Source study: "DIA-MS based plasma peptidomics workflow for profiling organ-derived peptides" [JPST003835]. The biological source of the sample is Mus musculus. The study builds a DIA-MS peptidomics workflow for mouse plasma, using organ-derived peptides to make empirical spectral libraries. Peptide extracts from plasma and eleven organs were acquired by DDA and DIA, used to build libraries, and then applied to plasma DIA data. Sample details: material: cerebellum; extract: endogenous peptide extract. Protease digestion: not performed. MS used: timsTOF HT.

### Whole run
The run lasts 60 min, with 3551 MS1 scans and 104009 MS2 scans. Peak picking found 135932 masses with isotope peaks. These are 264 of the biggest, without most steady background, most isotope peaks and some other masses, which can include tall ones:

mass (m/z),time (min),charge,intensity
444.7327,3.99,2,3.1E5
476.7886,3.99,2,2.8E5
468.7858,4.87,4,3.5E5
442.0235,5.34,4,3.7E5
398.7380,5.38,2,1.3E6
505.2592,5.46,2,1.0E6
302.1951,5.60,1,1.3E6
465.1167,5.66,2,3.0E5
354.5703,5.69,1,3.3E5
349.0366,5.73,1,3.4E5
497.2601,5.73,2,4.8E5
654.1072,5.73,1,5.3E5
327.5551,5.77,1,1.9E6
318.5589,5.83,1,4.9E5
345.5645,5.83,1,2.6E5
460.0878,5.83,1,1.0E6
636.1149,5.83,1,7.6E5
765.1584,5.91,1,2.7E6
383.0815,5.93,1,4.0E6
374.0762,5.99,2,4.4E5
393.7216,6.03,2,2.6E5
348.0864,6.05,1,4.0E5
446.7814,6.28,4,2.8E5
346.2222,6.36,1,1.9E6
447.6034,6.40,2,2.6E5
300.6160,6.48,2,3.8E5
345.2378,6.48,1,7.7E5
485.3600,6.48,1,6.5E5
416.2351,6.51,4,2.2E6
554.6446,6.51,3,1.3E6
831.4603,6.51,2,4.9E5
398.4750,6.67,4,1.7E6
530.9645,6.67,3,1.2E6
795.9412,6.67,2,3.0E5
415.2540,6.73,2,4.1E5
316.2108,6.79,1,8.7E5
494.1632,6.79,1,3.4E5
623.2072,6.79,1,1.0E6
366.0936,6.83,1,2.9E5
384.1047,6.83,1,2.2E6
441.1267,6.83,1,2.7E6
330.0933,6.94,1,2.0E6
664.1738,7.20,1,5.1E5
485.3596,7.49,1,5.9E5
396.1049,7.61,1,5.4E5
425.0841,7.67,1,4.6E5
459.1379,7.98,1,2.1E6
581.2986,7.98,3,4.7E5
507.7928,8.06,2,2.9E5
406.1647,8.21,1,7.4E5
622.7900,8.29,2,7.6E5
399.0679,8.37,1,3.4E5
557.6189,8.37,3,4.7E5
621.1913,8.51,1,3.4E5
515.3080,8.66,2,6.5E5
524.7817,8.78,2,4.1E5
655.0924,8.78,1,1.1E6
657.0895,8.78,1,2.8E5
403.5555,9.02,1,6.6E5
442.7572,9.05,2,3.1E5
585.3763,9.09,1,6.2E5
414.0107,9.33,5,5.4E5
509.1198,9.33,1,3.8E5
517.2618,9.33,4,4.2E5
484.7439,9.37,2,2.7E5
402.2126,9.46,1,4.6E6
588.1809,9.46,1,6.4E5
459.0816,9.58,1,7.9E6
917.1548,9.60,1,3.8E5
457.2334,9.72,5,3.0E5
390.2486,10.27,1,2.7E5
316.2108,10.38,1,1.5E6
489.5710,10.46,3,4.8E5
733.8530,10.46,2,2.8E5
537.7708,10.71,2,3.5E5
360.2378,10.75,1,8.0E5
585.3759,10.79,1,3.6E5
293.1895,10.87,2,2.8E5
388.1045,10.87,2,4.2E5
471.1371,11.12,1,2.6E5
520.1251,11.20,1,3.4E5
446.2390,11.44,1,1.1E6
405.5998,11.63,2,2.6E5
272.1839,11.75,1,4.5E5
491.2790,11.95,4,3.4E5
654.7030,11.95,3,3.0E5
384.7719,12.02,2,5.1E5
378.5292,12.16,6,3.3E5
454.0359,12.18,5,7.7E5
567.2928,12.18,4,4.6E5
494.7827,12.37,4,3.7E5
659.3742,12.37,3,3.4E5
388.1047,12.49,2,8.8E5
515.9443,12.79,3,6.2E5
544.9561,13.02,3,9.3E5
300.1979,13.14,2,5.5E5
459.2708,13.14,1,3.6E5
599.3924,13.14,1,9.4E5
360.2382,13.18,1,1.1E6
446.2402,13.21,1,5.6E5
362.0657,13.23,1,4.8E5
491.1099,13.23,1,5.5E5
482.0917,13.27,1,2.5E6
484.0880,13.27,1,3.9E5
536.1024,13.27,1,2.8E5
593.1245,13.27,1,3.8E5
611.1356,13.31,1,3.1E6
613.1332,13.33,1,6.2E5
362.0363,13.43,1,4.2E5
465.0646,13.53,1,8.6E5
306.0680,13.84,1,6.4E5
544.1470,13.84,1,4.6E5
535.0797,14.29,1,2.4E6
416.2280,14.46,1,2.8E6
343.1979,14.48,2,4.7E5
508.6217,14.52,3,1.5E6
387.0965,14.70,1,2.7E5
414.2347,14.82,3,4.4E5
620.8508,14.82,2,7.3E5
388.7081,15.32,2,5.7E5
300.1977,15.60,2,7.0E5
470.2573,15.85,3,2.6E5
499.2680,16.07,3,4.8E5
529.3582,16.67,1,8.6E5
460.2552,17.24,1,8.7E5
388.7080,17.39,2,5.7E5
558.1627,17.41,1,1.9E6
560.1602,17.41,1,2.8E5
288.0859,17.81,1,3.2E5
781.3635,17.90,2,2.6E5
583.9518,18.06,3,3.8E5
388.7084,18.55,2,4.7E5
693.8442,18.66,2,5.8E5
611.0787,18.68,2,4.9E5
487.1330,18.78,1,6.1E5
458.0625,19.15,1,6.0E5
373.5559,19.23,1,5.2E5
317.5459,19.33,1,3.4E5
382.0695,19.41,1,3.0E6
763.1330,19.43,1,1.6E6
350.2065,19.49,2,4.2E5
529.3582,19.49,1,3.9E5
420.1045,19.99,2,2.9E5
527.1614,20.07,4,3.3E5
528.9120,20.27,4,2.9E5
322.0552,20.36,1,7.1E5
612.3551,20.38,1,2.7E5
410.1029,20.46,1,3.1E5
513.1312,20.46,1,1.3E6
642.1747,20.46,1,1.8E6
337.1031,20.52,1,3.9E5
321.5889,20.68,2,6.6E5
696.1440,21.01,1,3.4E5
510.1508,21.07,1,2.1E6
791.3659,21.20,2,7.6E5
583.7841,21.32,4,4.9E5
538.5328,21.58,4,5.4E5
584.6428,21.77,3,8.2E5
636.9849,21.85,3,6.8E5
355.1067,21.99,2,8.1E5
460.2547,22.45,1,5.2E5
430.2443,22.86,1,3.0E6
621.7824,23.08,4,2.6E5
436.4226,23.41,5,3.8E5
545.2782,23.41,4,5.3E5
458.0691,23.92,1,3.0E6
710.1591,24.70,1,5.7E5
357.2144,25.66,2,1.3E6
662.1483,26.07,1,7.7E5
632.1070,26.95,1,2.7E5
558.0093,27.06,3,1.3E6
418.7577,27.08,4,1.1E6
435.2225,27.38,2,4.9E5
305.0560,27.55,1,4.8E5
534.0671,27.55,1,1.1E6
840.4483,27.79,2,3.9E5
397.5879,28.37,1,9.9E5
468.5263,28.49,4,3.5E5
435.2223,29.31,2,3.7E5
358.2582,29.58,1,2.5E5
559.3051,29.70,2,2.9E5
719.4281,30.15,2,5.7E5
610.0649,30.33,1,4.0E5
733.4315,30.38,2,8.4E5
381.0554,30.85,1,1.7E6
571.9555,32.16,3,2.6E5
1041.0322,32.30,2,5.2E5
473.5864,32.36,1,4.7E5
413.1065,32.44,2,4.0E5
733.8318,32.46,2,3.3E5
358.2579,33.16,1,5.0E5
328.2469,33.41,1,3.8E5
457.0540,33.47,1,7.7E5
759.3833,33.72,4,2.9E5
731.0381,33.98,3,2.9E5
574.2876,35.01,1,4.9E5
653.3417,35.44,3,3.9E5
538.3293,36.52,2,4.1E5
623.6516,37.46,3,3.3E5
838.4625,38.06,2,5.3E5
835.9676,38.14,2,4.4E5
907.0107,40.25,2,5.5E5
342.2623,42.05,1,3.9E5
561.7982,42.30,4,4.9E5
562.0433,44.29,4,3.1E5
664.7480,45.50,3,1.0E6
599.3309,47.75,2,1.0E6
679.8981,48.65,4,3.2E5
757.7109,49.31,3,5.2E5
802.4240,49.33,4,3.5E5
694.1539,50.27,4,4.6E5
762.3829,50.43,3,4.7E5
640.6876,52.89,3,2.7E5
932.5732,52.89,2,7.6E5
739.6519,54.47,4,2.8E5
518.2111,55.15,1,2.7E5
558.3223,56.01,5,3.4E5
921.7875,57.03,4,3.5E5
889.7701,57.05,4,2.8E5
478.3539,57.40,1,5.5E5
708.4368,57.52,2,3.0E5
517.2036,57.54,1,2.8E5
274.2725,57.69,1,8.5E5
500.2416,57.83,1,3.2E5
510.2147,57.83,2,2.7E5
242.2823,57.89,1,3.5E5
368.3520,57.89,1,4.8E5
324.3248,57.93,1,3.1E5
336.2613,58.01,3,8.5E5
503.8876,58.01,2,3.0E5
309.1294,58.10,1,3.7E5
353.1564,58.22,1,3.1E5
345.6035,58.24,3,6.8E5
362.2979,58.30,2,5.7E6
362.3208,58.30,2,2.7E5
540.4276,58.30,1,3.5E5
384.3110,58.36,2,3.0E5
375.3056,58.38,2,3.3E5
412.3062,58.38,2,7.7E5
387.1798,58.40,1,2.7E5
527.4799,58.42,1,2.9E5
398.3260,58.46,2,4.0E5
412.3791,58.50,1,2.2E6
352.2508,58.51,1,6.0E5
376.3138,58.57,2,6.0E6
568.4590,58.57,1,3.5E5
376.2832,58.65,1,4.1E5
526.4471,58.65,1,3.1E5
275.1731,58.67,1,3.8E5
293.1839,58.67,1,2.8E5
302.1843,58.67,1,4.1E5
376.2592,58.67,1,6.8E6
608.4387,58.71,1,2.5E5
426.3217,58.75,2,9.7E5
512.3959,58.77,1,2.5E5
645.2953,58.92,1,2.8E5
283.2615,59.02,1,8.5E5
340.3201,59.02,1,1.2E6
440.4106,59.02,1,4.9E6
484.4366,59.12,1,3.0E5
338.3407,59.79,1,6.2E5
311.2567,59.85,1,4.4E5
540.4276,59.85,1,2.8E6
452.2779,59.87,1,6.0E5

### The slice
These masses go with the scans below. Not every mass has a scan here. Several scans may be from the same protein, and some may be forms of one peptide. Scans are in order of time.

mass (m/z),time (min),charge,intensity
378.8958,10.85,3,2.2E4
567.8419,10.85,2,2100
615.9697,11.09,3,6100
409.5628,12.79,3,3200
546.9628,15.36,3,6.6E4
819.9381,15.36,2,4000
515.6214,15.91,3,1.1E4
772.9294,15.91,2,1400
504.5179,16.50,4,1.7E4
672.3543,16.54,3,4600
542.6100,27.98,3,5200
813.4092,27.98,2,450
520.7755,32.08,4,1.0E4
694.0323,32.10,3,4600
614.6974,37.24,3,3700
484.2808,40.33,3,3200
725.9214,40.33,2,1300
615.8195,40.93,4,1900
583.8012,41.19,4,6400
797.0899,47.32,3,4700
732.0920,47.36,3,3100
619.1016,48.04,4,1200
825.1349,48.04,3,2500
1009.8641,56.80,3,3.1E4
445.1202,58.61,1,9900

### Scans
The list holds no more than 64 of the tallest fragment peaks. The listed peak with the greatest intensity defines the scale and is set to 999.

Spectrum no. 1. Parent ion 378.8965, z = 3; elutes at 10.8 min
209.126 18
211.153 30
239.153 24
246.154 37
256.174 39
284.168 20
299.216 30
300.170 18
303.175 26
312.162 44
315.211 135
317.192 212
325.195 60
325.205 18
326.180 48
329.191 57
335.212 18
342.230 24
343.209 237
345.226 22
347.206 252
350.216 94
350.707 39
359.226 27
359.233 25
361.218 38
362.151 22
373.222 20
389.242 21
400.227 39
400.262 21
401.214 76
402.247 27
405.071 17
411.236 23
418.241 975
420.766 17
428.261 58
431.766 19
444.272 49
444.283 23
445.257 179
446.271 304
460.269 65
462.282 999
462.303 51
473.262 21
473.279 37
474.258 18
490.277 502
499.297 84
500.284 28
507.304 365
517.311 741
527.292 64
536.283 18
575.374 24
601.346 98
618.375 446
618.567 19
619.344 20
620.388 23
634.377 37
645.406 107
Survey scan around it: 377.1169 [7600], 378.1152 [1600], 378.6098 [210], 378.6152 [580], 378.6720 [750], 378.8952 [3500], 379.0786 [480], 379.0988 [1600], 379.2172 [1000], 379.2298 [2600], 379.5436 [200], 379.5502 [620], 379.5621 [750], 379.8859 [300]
Annotated peaks:
m/z 246.15: y2
m/z 317.19: y3
m/z 418.24: y4
m/z 517.31: y5
m/z 645.41: y6
m/z 256.17: b2
m/z 343.21: b3
m/z 490.28: b4
m/z 618.38: b5
m/z 359.23: b6 2+
m/z 300.17: y3-NH3
m/z 400.23: y4-H2O
m/z 401.21: y4-NH3
m/z 499.30: y5-H2O
m/z 500.28: y5-NH3
m/z 239.15: b2-NH3
m/z 325.20: b3-H2O
m/z 326.18: b3-NH3
m/z 601.35: b5-NH3
m/z 350.22: b6-H2O 2+
m/z 350.71: b6-NH3 2+
m/z 315.21: a3
m/z 462.28: a4
m/z 373.22: p-NH3 3+
m/z 329.19: int. TAR
m/z 428.26: int. VTAR
ID: RVSFKVTARA
Est. probability: 99%
Close rivals: none close
From: Sodium/potassium-transporting ATPase subunit beta-3 (Atp1b3, P97370)

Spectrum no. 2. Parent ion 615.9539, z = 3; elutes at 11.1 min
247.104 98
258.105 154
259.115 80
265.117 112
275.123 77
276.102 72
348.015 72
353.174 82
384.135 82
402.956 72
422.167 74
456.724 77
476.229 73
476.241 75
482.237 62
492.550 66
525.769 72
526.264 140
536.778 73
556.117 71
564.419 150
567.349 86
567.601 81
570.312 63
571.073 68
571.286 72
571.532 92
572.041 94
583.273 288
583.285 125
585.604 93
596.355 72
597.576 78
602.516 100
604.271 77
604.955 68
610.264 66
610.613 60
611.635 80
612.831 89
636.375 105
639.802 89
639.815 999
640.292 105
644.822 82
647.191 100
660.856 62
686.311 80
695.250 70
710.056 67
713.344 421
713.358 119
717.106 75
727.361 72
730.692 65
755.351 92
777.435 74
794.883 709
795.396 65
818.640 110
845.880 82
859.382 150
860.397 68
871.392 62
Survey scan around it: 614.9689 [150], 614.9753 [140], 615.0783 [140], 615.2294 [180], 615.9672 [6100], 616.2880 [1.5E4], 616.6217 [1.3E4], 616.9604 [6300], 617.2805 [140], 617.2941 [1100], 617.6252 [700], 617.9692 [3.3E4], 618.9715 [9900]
Annotated peaks:
m/z 482.24: y8 2+
m/z 583.27: y10 2+
m/z 639.82: y11 2+
m/z 713.34: y12 2+
m/z 794.88: y13 2+
m/z 258.11: b3
m/z 845.88: b15 2+
m/z 275.12: y2-H2O
ID: GAEYFLDSQNGDKKHH
Est. probability: 85%
Close rivals: none close
From: NADH dehydrogenase [ubiquinone] 1 beta subcomplex subunit 3 (Ndufb3, Q9CQZ6)

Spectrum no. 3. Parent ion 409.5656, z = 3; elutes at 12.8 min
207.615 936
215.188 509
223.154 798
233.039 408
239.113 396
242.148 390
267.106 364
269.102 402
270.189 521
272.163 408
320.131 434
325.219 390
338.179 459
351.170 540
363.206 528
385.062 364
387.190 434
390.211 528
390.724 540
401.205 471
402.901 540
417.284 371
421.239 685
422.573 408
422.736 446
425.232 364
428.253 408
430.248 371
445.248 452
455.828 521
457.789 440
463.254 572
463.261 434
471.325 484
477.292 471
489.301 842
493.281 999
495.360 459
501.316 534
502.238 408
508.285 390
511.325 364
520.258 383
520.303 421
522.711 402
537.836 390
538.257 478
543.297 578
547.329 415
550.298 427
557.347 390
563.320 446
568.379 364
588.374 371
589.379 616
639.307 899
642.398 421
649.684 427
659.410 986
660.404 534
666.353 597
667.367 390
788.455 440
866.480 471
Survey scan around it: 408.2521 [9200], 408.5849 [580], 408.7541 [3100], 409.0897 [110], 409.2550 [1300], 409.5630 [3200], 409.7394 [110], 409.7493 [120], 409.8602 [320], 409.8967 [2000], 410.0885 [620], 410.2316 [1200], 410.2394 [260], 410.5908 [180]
Annotated peaks: no ion series assigned
ID: no reliable match

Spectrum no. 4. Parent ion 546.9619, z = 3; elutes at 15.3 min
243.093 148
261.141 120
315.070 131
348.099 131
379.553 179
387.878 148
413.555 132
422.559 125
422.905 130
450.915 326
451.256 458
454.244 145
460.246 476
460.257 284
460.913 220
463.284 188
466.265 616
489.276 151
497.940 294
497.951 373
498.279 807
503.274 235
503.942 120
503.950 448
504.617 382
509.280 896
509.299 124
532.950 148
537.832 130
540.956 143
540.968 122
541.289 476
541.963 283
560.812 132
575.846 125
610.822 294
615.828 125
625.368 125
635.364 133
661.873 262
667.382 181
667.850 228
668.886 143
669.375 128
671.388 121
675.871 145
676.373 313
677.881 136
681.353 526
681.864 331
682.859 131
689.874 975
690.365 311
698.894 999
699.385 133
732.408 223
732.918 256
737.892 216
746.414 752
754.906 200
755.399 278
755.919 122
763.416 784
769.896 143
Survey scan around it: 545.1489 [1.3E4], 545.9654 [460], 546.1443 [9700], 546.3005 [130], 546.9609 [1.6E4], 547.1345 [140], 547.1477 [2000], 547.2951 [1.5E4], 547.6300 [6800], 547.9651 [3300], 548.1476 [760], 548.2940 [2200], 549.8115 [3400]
Annotated peaks:
m/z 463.28: y8 2+
m/z 698.89: y14 2+
m/z 466.27: y14 3+
m/z 763.42: y15 2+
m/z 509.28: y15 3+
m/z 689.87: b14 2+
m/z 746.41: b15 2+
m/z 575.85: y10-H2O 2+
m/z 661.87: y13-NH3 2+
m/z 754.91: y15-NH3 2+
m/z 681.35: b14-NH3 2+
m/z 540.96: p-H2O 3+
m/z 541.29: p-NH3 3+
ID: [Acetyl]-AEGGGGSRRRAPALLE
Est. probability: 90%
Close rivals: none close
From: PiggyBac transposable element-derived protein 5 (Pgbd5, D3YZI9)

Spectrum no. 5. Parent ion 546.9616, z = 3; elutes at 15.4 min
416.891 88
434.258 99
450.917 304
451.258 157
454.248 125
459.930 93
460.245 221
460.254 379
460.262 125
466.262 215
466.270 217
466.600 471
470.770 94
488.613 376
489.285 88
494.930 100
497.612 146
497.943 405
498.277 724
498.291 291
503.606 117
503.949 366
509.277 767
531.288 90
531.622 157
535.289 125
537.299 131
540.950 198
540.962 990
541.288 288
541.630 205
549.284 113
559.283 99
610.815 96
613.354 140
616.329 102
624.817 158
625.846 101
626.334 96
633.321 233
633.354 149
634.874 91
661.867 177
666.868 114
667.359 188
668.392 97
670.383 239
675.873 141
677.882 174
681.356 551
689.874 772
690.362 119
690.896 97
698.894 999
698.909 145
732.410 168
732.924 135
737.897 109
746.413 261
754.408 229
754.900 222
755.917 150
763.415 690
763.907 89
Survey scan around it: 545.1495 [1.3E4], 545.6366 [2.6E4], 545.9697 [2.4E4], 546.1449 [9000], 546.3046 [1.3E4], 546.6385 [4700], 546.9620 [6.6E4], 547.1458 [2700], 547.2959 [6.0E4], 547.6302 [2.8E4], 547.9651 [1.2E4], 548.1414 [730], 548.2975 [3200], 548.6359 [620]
The same precursor as scan 4 and at about the same time. Recurring here: scan 4's b14 2+, b15 2+, y14 2+, y14 3+, y15 2+ and y15 3+.
Annotated peaks:
m/z 613.35: y6
m/z 670.38: y13 2+
m/z 698.89: y14 2+
m/z 466.26: y14 3+
m/z 763.42: y15 2+
m/z 509.28: y15 3+
m/z 549.28: b11 2+
m/z 633.32: b13 2+
m/z 689.87: b14 2+
m/z 746.41: b15 2+
m/z 633.35: y12-NH3 2+
m/z 661.87: y13-NH3 2+
m/z 754.41: y15-H2O 2+
m/z 754.90: y15-NH3 2+
m/z 624.82: b13-NH3 2+
m/z 681.36: b14-NH3 2+
m/z 737.90: b15-NH3 2+
m/z 540.96: p-H2O 3+
m/z 541.29: p-NH3 3+
ID: [Acetyl]-AEGGGGSRRRAPALLE
Est. probability: 99%
Close rivals: none close
From: PiggyBac transposable element-derived protein 5 (Pgbd5, D3YZI9)

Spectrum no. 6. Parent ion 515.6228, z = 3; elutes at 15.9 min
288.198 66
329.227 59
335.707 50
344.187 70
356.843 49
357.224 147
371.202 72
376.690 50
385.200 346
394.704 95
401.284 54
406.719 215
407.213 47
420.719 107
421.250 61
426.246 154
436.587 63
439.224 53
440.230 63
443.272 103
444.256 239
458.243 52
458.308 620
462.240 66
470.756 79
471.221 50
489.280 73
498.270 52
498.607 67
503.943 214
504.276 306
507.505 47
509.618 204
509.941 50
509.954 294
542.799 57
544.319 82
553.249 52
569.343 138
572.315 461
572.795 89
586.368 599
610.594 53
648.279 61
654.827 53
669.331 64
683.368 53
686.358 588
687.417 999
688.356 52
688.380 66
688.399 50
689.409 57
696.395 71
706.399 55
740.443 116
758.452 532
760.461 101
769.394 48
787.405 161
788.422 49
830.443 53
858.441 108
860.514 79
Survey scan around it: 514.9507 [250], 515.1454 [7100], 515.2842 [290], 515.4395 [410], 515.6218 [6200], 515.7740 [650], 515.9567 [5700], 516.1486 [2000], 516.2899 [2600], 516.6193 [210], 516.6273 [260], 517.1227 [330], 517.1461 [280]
Annotated peaks:
m/z 401.28: y3
m/z 458.31: y4
m/z 586.37: y5
m/z 687.42: y6
m/z 758.45: y7
m/z 357.22: b3
m/z 444.26: b4
m/z 572.32: b5
m/z 686.36: b6
m/z 787.41: b7
m/z 858.44: b8
m/z 572.80: b11 2+
m/z 569.34: y5-NH3
m/z 740.44: y7-H2O
m/z 421.25: y8-H2O 2+
m/z 426.25: b4-H2O
m/z 669.33: b6-NH3
m/z 769.39: b7-H2O
m/z 385.20: b7-H2O 2+
m/z 420.72: b8-H2O 2+
m/z 329.23: a3
m/z 544.32: a5
m/z 830.44: a8
m/z 509.62: p-H2O 3+
m/z 509.94: p-NH3 3+
m/z 509.95: p-H2O 3+ iso1
ID: RSLSQNTATQGLLR
Est. probability: 99%
Close rivals: none close
From: Growth/differentiation factor 10 (Gdf10, P97737)

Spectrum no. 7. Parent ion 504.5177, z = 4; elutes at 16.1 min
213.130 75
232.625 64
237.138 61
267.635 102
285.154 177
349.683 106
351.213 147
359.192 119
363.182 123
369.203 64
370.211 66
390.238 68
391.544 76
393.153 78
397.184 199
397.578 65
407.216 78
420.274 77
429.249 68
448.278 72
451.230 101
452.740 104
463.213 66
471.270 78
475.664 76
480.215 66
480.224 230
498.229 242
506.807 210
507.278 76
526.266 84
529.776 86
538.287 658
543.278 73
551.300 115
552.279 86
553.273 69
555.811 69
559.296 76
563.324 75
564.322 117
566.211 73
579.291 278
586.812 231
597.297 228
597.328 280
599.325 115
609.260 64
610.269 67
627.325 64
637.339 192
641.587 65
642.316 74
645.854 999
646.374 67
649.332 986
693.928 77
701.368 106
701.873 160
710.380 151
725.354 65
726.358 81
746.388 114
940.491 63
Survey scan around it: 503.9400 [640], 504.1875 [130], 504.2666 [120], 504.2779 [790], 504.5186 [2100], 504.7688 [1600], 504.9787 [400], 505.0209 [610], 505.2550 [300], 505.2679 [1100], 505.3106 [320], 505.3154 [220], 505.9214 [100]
Annotated peaks:
m/z 552.28: y4
m/z 649.33: y5
m/z 746.39: y6
m/z 940.49: y8
m/z 597.33: y10 2+
m/z 645.85: y11 2+
m/z 397.18: b4
m/z 498.23: b5
m/z 597.30: b6
m/z 725.35: b7
m/z 363.18: b7 2+
m/z 538.29: b10 2+
m/z 359.19: b10 3+
m/z 586.81: b11 2+
m/z 391.54: b11 3+
m/z 267.64: y4-H2O 2+
m/z 637.34: y11-NH3 2+
m/z 701.37: y12-NH3 2+
m/z 480.22: b5-H2O
m/z 579.29: b6-H2O
m/z 451.23: b9-H2O 2+
m/z 529.78: b10-NH3 2+
m/z 351.21: int. PPR
m/z 701.87: y12-NH3 2+ iso1
ID: ATHSTVQPPRPPPPVRDY
Est. probability: 99%
Close rivals: none close
From: Vesicular glutamate transporter 1 (Slc17a7, Q3TXX4)

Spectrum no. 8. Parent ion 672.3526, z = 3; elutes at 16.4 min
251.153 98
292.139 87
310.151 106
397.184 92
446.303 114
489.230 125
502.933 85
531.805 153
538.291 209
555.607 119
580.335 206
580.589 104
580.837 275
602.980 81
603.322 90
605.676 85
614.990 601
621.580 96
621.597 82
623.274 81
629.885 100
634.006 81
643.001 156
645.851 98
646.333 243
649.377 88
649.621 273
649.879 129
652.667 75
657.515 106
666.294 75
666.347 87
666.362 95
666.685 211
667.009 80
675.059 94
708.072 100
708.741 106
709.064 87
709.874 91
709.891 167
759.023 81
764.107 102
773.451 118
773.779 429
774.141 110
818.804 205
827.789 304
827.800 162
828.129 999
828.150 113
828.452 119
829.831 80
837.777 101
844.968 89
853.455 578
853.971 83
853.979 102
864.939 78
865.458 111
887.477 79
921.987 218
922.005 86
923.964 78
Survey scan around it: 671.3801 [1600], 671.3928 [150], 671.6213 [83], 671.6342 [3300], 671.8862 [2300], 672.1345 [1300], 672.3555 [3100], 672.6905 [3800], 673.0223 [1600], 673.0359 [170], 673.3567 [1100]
The same neutral mass as scan 7, at another charge and at about the same time. Recurring here: scan 7's b4, b10 2+ and y11 2+.
Annotated peaks:
m/z 645.85: y11 2+
m/z 709.87: y12 2+
m/z 853.46: y15 2+
m/z 921.99: y16 2+
m/z 614.99: y16 3+
m/z 310.15: b3
m/z 397.18: b4
m/z 538.29: b10 2+
m/z 292.14: b3-H2O
m/z 666.35: p-H2O 3+
m/z 666.69: p-NH3 3+
ID: ATHSTVQPPRPPPPVRDY
Est. probability: 90%
Close rivals: none close
From: Vesicular glutamate transporter 1 (Slc17a7, Q3TXX4)

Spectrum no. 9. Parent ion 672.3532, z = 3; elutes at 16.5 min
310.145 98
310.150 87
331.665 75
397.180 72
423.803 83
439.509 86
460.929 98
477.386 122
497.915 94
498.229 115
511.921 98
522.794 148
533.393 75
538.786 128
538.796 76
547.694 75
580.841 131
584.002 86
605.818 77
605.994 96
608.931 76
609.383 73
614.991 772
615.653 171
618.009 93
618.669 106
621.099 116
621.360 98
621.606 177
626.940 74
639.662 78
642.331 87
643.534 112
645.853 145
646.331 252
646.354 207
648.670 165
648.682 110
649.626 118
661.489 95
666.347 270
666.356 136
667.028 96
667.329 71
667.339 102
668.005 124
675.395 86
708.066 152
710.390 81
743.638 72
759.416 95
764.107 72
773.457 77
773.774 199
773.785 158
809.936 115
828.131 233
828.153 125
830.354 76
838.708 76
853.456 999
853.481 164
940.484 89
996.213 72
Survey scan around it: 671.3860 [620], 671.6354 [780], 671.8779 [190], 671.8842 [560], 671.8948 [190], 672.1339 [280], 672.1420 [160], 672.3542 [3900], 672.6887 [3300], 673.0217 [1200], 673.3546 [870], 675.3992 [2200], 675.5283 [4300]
Same precursor as scan 8 and at about the same time. The peaks in common include that scan's b3, b4, y11 2+, y15 2+ and y16 3+.
Annotated peaks:
m/z 940.48: y8
m/z 645.85: y11 2+
m/z 759.42: y13 2+
m/z 809.94: y14 2+
m/z 853.46: y15 2+
m/z 614.99: y16 3+
m/z 648.67: y17 3+
m/z 310.15: b3
m/z 397.18: b4
m/z 498.23: b5
m/z 666.35: p-H2O 3+
m/z 646.35: y11 2+ iso1
ID: ATHSTVQPPRPPPPVRDY
Est. probability: 90%
Close rivals: none close
From: Vesicular glutamate transporter 1 (Slc17a7, Q3TXX4)

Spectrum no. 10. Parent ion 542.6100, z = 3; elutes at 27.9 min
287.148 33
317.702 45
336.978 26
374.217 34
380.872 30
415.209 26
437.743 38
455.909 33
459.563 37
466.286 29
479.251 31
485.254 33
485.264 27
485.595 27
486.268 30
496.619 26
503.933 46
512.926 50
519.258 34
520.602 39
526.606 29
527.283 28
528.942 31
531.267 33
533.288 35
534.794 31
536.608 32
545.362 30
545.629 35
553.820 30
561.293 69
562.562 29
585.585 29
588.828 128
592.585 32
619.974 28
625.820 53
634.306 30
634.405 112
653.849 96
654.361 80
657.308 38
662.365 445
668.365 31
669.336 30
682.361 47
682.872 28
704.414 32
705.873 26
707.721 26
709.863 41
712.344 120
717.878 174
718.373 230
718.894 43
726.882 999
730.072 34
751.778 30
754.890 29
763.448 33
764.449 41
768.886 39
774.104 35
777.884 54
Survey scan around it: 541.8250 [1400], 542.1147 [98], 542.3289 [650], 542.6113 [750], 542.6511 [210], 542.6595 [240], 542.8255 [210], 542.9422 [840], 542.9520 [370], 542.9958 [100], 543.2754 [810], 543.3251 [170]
Annotated peaks:
m/z 634.41: y5
m/z 763.45: y6
m/z 588.83: y9 2+
m/z 662.37: y10 2+
m/z 726.88: y11 2+
m/z 712.34: b10 2+
m/z 768.89: b11 2+
m/z 437.74: y7-H2O 2+
m/z 653.85: y10-NH3 2+
m/z 717.88: y11-H2O 2+
m/z 718.37: y11-NH3 2+
m/z 536.61: p-H2O 3+
ID: [Acetyl]-MEFRQEEFRKLA
Est. probability: 99%
Close rivals: none close
From: Vesicular glutamate transporter 1 (Slc17a7, Q3TXX4)

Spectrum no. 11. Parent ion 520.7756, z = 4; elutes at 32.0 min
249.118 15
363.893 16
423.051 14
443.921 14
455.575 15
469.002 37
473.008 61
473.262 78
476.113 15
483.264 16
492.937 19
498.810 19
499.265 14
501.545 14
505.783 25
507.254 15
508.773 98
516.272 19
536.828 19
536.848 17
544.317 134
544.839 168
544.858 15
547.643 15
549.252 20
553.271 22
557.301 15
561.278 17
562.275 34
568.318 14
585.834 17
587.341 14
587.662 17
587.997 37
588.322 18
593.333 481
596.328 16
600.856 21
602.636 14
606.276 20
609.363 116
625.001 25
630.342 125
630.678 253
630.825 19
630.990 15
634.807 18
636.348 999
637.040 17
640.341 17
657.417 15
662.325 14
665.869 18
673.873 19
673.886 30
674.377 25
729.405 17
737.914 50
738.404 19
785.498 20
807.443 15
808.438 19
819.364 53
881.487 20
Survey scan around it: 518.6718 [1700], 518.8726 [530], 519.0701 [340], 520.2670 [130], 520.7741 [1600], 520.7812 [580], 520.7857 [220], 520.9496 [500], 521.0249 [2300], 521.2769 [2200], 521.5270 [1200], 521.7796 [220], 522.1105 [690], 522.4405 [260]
Annotated peaks:
m/z 544.32: y6
m/z 785.50: y8
m/z 544.84: y10 2+
m/z 609.36: y11 2+
m/z 673.89: y12 2+
m/z 737.91: y13 2+
m/z 593.33: y15 3+
m/z 636.35: y16 3+
m/z 606.28: b4
m/z 600.86: y11-NH3 2+
m/z 729.41: y13-NH3 2+
m/z 807.44: y14-NH3 2+
m/z 516.27: p-H2O 4+
m/z 561.28: int. EFRQ
ID: [Acetyl]-MEFRQEEFRKLAGRALG
Est. probability: 99%
Close rivals: none close
From: Vesicular glutamate transporter 1 (Slc17a7, Q3TXX4)

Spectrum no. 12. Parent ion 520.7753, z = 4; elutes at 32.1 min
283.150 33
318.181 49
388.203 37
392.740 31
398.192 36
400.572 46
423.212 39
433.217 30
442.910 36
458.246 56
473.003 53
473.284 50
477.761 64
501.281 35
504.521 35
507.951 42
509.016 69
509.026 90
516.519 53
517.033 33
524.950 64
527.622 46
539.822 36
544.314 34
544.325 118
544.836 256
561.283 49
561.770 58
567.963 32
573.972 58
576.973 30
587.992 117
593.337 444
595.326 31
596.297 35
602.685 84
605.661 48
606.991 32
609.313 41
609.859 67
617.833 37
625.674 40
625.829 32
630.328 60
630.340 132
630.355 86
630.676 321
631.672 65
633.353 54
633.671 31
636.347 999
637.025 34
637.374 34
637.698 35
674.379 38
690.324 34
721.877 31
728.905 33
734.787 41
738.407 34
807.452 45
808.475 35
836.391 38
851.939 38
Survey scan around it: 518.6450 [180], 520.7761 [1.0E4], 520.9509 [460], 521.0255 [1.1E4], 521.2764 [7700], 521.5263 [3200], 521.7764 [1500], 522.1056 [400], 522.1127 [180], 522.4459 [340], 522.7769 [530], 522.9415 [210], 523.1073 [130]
The same precursor as scan 11 and at about the same time. Recurring here: that scan's y6, y10 2+, y15 3+ and y16 3+.
Annotated peaks:
m/z 473.28: y5
m/z 544.33: y6
m/z 544.84: y10 2+
m/z 544.31: y14 3+
m/z 593.34: y15 3+
m/z 636.35: y16 3+
m/z 728.91: y13-H2O 2+
m/z 807.45: y14-NH3 2+
m/z 516.52: p-NH3 4+
m/z 561.28: int. EFRQ
ID: [Acetyl]-MEFRQEEFRKLAGRALG
Est. probability: 90%
Close rivals: none close
From: Vesicular glutamate transporter 1 (Slc17a7, Q3TXX4)

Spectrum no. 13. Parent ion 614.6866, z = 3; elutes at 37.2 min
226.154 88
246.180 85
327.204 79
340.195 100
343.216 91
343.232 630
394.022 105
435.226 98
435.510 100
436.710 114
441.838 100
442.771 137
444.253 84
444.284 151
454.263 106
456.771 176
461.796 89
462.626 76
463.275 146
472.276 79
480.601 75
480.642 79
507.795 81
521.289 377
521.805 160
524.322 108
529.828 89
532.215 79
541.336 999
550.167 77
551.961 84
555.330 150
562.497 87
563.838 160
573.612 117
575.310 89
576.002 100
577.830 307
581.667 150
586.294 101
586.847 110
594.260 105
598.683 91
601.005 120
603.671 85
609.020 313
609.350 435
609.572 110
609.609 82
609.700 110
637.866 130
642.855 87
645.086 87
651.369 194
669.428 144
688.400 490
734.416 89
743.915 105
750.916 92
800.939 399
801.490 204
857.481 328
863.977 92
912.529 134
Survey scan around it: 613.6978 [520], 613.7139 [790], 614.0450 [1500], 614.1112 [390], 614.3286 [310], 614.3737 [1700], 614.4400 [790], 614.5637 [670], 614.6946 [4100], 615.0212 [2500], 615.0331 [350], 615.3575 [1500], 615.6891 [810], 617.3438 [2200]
Annotated peaks:
m/z 246.18: y2
m/z 343.23: y3
m/z 444.28: y4
m/z 541.34: y5
m/z 688.40: y6
m/z 801.49: y7
m/z 800.94: y14 2+
m/z 857.48: y15 2+
m/z 669.43: b6
m/z 912.53: b8
m/z 456.77: b8 2+
m/z 521.29: b9 2+
m/z 577.83: b10 2+
m/z 651.37: b11 2+
m/z 642.86: b11-NH3 2+
m/z 609.02: p-NH3 3+
m/z 226.15: int. PK
m/z 327.20: int. TPK
m/z 609.35: p-NH3 3+ iso1
ID: KIGKLEGWELFPTPKV
Est. probability: 99%
Close rivals: none close
From: NADH dehydrogenase [ubiquinone] 1 alpha subcomplex subunit 11 (Ndufa11, Q9D8B4)

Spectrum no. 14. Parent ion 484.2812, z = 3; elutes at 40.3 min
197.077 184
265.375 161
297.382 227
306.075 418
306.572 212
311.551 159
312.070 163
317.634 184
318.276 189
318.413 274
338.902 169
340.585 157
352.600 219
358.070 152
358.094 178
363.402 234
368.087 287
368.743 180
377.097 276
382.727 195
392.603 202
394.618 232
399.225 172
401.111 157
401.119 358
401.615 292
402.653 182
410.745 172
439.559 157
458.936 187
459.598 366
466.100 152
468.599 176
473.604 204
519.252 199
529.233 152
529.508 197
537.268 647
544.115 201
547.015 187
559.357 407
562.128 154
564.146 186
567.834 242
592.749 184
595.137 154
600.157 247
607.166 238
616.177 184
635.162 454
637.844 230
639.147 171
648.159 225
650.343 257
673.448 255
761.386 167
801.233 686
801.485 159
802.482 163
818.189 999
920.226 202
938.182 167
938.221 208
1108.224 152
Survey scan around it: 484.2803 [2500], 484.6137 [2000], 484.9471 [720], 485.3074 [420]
Annotated peaks:
m/z 537.27: y4
m/z 650.34: y5
m/z 559.36: b5
m/z 801.49: b7
m/z 519.25: y4-H2O
m/z 761.39: y6-H2O
m/z 802.48: b7 iso1
ID: GFLKLIEIENFK
Est. probability: 90%
Close rivals: none close
From: Structural maintenance of chromosomes protein 1A (Smc1a, Q9CU62)

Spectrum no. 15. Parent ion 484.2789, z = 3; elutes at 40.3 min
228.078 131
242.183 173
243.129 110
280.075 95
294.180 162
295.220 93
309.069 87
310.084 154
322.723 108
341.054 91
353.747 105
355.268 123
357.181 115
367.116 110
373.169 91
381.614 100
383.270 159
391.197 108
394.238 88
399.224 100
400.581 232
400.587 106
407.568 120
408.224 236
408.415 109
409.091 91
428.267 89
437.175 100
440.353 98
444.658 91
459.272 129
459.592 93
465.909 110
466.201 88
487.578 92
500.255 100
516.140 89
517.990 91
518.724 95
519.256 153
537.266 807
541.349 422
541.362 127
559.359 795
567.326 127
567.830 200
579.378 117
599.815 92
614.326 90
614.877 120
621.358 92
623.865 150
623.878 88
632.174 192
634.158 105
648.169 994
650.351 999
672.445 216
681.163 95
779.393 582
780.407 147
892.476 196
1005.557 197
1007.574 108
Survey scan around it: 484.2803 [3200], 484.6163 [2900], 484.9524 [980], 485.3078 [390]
Same precursor as scan 14 and at about the same time. Shared peaks include that scan's b5, y4 and y5.
Annotated peaks:
m/z 294.18: y2
m/z 408.22: y3
m/z 537.27: y4
m/z 650.35: y5
m/z 779.39: y6
m/z 892.48: y7
m/z 1005.56: y8
m/z 567.33: y9 2+
m/z 623.88: y10 2+
m/z 559.36: b5
m/z 672.45: b6
m/z 391.20: y3-NH3
m/z 519.26: y4-H2O
m/z 428.27: b4-H2O
m/z 541.35: b5-H2O
m/z 355.27: int. LKL
ID: GFLKLIEIENFK
Est. probability: 90%
Close rivals: none close
From: Structural maintenance of chromosomes protein 1A (Smc1a, Q9CU62)

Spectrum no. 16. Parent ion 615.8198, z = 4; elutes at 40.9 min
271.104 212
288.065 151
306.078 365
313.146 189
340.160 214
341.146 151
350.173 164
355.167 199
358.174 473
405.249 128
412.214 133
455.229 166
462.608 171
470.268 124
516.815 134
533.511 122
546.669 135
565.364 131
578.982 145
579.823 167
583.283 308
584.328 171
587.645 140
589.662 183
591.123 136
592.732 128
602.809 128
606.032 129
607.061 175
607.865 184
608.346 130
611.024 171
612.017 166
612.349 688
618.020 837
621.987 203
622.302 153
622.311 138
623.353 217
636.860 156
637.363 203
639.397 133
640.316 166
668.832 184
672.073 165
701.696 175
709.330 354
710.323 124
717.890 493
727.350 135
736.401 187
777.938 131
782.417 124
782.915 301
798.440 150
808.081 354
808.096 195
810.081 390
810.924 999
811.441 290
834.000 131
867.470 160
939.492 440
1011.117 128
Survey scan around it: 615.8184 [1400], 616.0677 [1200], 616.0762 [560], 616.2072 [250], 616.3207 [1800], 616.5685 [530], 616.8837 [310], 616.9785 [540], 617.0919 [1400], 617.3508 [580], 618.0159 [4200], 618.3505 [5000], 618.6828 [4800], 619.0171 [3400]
Annotated peaks:
m/z 271.10: y2
m/z 579.82: y9 2+
m/z 717.89: y11 2+
m/z 782.42: y12 2+
m/z 810.92: y13 2+
m/z 867.47: y14 2+
m/z 939.49: y16 2+
m/z 701.70: y18 3+
m/z 358.17: b4
m/z 455.23: b5
m/z 583.28: b6
m/z 640.32: b7
m/z 727.35: b8
m/z 340.16: b4-H2O
m/z 341.15: b4-NH3
m/z 622.30: b7-H2O
m/z 709.33: b8-H2O
m/z 710.32: b8-NH3
ID: QTGAPQGSLGEYLFERLTLKHD
Est. probability: 90%
Close rivals: none close
From: Ferritin light chain 1 (Ftl1, P29391)

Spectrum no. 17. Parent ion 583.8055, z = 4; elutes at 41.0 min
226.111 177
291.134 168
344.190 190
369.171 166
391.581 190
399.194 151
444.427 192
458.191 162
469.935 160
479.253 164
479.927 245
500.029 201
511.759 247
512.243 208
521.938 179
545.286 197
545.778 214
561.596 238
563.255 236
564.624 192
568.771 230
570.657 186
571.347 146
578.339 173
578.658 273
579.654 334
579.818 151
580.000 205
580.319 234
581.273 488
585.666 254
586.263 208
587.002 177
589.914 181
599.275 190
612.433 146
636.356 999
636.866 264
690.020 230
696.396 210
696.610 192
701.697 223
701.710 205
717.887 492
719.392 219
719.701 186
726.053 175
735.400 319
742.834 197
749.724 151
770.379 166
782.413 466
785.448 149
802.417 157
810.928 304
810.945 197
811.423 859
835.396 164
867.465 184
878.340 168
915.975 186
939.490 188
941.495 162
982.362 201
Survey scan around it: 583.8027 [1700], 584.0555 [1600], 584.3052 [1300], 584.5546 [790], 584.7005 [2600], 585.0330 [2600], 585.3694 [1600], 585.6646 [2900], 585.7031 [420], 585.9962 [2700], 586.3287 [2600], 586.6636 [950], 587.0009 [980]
Relative to scan 16, the neutral mass is about 128.06 Da lighter. Recurring here: that scan's y9 2+, y11 2+, y12 2+, y13 2+, y14 2+, y16 2+ and y18 3+.
Annotated peaks:
m/z 399.19: y3
m/z 579.82: y9 2+
m/z 636.36: y10 2+
m/z 717.89: y11 2+
m/z 782.41: y12 2+
m/z 521.94: y12 3+
m/z 810.93: y13 2+
m/z 867.47: y14 2+
m/z 939.49: y16 2+
m/z 701.70: y18 3+
m/z 512.24: b6
m/z 599.28: b7
m/z 802.42: y13-NH3 2+
m/z 581.27: b7-H2O
ID: TGAPQGSLGEYLFERLTLKHD
Est. probability: 99%
Close rivals: none close
From: Ferritin light chain 1 (Ftl1, P29391)

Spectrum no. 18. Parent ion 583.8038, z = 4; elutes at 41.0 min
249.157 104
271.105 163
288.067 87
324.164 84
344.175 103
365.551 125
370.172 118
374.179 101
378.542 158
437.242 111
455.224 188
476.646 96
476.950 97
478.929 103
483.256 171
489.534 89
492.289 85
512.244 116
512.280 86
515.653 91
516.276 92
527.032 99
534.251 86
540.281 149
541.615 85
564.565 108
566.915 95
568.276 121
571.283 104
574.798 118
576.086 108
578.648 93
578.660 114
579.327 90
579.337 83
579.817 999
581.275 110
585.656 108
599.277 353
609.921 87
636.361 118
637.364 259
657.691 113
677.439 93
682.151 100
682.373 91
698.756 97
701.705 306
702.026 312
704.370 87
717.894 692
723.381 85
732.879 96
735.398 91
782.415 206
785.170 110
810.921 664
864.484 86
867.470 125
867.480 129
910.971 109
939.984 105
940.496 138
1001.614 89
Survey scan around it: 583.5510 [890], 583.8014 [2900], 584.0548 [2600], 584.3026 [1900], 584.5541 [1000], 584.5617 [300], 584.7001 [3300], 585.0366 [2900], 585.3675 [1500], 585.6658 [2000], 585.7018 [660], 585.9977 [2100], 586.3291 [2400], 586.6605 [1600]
Same precursor as scan 17 and at about the same time. Shared peaks include that scan's b7, y9 2+, y10 2+, y11 2+, y12 2+, y13 2+, y14 2+ and y18 3+.
Annotated peaks:
m/z 271.11: y2
m/z 512.28: y4
m/z 579.82: y9 2+
m/z 636.36: y10 2+
m/z 717.89: y11 2+
m/z 478.93: y11 3+
m/z 782.42: y12 2+
m/z 810.92: y13 2+
m/z 867.47: y14 2+
m/z 578.65: y14 3+
m/z 701.71: y18 3+
m/z 455.22: b5
m/z 512.24: b6
m/z 599.28: b7
m/z 910.97: b17 2+
m/z 581.28: b7-H2O
m/z 571.28: a7
m/z 370.17: int. PQGS
m/z 483.26: int. PQGSL
m/z 540.28: int. PQGSLG
ID: TGAPQGSLGEYLFERLTLKHD
Est. probability: 99%
Close rivals: none close
From: Ferritin light chain 1 (Ftl1, P29391)

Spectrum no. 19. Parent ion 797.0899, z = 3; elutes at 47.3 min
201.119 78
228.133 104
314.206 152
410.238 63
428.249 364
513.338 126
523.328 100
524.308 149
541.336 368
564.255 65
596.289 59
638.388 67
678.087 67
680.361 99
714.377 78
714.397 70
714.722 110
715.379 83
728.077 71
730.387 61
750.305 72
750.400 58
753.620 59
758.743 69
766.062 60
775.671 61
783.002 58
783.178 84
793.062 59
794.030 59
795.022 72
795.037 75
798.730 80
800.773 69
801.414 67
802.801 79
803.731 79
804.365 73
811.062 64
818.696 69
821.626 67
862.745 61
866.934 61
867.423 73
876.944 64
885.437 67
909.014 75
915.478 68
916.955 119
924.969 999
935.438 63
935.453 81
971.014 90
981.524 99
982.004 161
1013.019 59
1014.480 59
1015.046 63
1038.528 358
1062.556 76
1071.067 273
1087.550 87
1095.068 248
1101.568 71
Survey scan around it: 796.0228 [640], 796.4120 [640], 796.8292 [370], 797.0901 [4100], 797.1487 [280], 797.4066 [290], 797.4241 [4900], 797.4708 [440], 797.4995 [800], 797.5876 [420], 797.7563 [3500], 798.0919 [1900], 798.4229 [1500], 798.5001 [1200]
Annotated peaks:
m/z 564.26: y5
m/z 750.31: y7
m/z 596.29: y11 2+
m/z 924.97: y17 2+
m/z 981.52: y18 2+
m/z 1038.53: y19 2+
m/z 1095.07: y20 2+
m/z 730.39: y20 3+
m/z 201.12: b2
m/z 314.21: b3
m/z 428.25: b4
m/z 541.34: b5
m/z 638.39: b6
m/z 1071.07: b20 2+
m/z 867.42: y16-H2O 2+
m/z 410.24: b4-H2O
m/z 523.33: b5-H2O
m/z 524.31: b5-NH3
m/z 1062.56: b20-NH3 2+
m/z 513.34: a5
m/z 228.13: int. LN
ID: SLLNLPGIRSFVDKVGESNNMV
Est. probability: 90%
Close rivals: none close
From: Vesicle transport protein GOT1B (Golt1b, Q9CR60)

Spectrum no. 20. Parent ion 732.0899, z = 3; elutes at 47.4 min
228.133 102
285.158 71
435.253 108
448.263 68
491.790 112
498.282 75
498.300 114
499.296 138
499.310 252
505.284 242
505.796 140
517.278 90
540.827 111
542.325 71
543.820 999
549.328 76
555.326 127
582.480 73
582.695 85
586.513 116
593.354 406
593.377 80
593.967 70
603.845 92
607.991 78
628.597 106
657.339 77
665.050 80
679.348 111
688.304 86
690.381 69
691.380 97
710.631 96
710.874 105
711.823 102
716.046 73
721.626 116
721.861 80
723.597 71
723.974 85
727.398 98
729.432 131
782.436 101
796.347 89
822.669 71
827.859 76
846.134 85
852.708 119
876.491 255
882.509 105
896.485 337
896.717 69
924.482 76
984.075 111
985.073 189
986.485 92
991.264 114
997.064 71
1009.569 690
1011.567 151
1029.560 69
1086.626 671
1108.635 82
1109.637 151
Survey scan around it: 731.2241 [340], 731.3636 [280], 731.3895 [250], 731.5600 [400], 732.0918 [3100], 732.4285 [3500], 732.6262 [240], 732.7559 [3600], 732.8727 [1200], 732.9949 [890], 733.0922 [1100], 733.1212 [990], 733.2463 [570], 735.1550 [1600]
Annotated peaks:
m/z 729.43: y6
m/z 876.49: y7
m/z 1086.63: y9
m/z 543.82: y9 2+
m/z 593.35: y10 2+
m/z 984.08: y18 2+
m/z 228.13: b2
m/z 285.16: b3
m/z 896.49: b9
m/z 1009.57: b10
m/z 505.28: b10 2+
m/z 1108.64: b11
ID: NIGPTKDGLIVPIFQERLLA
Est. probability: 90%
Close rivals: none close
From: Tissue alpha-L-fucosidase (Fuca1, Q99LJ1)

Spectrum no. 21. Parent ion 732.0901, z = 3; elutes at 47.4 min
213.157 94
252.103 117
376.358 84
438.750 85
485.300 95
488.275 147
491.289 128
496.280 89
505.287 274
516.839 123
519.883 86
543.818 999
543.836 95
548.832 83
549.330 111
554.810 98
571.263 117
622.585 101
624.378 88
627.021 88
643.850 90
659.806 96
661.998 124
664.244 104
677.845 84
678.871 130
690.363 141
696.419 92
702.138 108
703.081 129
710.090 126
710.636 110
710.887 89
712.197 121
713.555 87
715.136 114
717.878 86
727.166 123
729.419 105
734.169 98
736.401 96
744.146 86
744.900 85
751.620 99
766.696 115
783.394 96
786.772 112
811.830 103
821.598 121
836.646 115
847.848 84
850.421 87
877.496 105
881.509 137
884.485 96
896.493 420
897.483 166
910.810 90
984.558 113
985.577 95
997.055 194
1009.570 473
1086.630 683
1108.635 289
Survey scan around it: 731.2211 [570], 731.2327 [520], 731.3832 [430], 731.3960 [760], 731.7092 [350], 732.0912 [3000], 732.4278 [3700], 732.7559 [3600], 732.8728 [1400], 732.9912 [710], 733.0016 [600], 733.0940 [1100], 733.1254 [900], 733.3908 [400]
Same precursor as scan 20 and at about the same time. Recurring here: that scan's b10, b10 2+, b11, y6, y9 and y9 2+.
Annotated peaks:
m/z 729.42: y6
m/z 438.75: y7 2+
m/z 1086.63: y9
m/z 543.82: y9 2+
m/z 783.39: b8
m/z 1009.57: b10
m/z 505.29: b10 2+
m/z 1108.64: b11
m/z 496.28: b10-H2O 2+
ID: NIGPTKDGLIVPIFQERLLA
Est. probability: 90%
Close rivals: none close
From: Tissue alpha-L-fucosidase (Fuca1, Q99LJ1)

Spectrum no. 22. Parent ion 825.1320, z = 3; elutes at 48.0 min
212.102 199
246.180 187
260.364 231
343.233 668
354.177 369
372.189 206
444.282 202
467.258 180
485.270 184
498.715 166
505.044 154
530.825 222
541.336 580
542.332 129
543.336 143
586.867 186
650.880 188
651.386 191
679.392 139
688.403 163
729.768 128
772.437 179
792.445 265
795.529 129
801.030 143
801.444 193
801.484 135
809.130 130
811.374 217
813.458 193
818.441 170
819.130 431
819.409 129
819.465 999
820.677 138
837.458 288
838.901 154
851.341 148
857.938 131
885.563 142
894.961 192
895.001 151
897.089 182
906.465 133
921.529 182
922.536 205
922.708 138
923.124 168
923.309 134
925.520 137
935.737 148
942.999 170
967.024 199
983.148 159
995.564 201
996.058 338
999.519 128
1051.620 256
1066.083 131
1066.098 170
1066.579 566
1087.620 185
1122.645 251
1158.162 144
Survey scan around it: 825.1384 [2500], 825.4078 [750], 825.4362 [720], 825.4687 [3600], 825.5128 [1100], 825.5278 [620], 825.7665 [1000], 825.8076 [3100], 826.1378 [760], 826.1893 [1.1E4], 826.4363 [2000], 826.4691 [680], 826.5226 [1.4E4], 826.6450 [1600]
Compared with scan 13, the neutral mass is about 631.34 Da heavier. Shared peaks include that scan's y2, y3, y4, y5, y6 and y7. Shifted by that mass, divided by the ion's charge: scan 13's b8 2+ to 772.44 (b15 2+ here), b11 2+ to 967.02 (b18 2+ here).
Annotated peaks:
m/z 246.18: y2
m/z 343.23: y3
m/z 444.28: y4
m/z 541.34: y5
m/z 688.40: y6
m/z 801.48: y7
m/z 921.53: y16 2+
m/z 1051.62: y18 2+
m/z 1122.65: y20 2+
m/z 1158.16: y21 2+
m/z 372.19: b5
m/z 485.27: b6
m/z 650.88: b13 2+
m/z 679.39: b14 2+
m/z 772.44: b15 2+
m/z 967.02: b18 2+
m/z 1066.08: b20 2+
m/z 212.10: b3-H2O
m/z 354.18: b5-H2O
m/z 467.26: b6-H2O
m/z 819.13: p-H2O 3+
m/z 819.47: p-NH3 3+
m/z 651.39: b13 2+ iso1
ID: GTAAALFKIGKLEGWELFPTPKV
Est. probability: 99%
Close rivals: none close
From: NADH dehydrogenase [ubiquinone] 1 alpha subcomplex subunit 11 (Ndufa11, Q9D8B4)

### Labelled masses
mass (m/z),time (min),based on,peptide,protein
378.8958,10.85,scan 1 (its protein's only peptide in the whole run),RVSFKVTARA,Atp1b3 (rests on one peptide)
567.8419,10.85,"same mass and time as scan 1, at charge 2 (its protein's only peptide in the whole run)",RVSFKVTARA,Atp1b3 (rests on one peptide)
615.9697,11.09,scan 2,GAEYFLDSQNGDKKHH,Ndufb3
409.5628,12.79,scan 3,unassigned,-
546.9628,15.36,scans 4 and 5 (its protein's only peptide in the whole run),[Acetyl]-AEGGGGSRRRAPALLE,Pgbd5 (rests on one peptide)
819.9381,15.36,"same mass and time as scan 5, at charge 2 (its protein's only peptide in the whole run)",[Acetyl]-AEGGGGSRRRAPALLE,Pgbd5 (rests on one peptide)
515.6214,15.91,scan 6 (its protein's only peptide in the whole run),RSLSQNTATQGLLR,Gdf10 (rests on one peptide)
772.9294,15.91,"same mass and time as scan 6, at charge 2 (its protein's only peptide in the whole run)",RSLSQNTATQGLLR,Gdf10 (rests on one peptide)
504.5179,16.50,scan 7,ATHSTVQPPRPPPPVRDY,Slc17a7
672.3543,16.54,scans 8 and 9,ATHSTVQPPRPPPPVRDY,Slc17a7
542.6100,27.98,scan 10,[Acetyl]-MEFRQEEFRKLA,Slc17a7
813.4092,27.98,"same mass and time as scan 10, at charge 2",[Acetyl]-MEFRQEEFRKLA,Slc17a7
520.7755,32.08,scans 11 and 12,[Acetyl]-MEFRQEEFRKLAGRALG,Slc17a7
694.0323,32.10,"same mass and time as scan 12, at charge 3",[Acetyl]-MEFRQEEFRKLAGRALG,Slc17a7
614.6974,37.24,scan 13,KIGKLEGWELFPTPKV,Ndufa11
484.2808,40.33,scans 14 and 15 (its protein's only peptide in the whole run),GFLKLIEIENFK,Smc1a (rests on one peptide)
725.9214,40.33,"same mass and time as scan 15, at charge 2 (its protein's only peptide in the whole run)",GFLKLIEIENFK,Smc1a (rests on one peptide)
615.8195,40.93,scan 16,QTGAPQGSLGEYLFERLTLKHD,Ftl1
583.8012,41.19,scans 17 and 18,TGAPQGSLGEYLFERLTLKHD,Ftl1
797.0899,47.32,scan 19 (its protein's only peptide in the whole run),SLLNLPGIRSFVDKVGESNNMV,Golt1b (rests on one peptide)
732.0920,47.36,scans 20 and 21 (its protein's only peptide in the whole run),NIGPTKDGLIVPIFQERLLA,Fuca1 (rests on one peptide)
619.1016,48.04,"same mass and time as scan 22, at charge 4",GTAAALFKIGKLEGWELFPTPKV,Ndufa11
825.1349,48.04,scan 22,GTAAALFKIGKLEGWELFPTPKV,Ndufa11
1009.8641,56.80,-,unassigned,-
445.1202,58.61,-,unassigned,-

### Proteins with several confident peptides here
- Scans 7, 8, 9, 10, 11 and 12: 3 peptides of Vesicular glutamate transporter 1 (Slc17a7, Q3TXX4). These scans cover residues 1-17 and 543-560 of its 560 residues.
- Scans 13 and 22: 2 peptides of NADH dehydrogenase [ubiquinone] 1 alpha subcomplex subunit 11 (Ndufa11, Q9D8B4). These scans cover residues 119-141 of its 141 residues.
- Scans 16, 17 and 18: 2 peptides of Ferritin light chain 1 (Ftl1, P29391). These scans cover residues 162-183 of its 183 residues.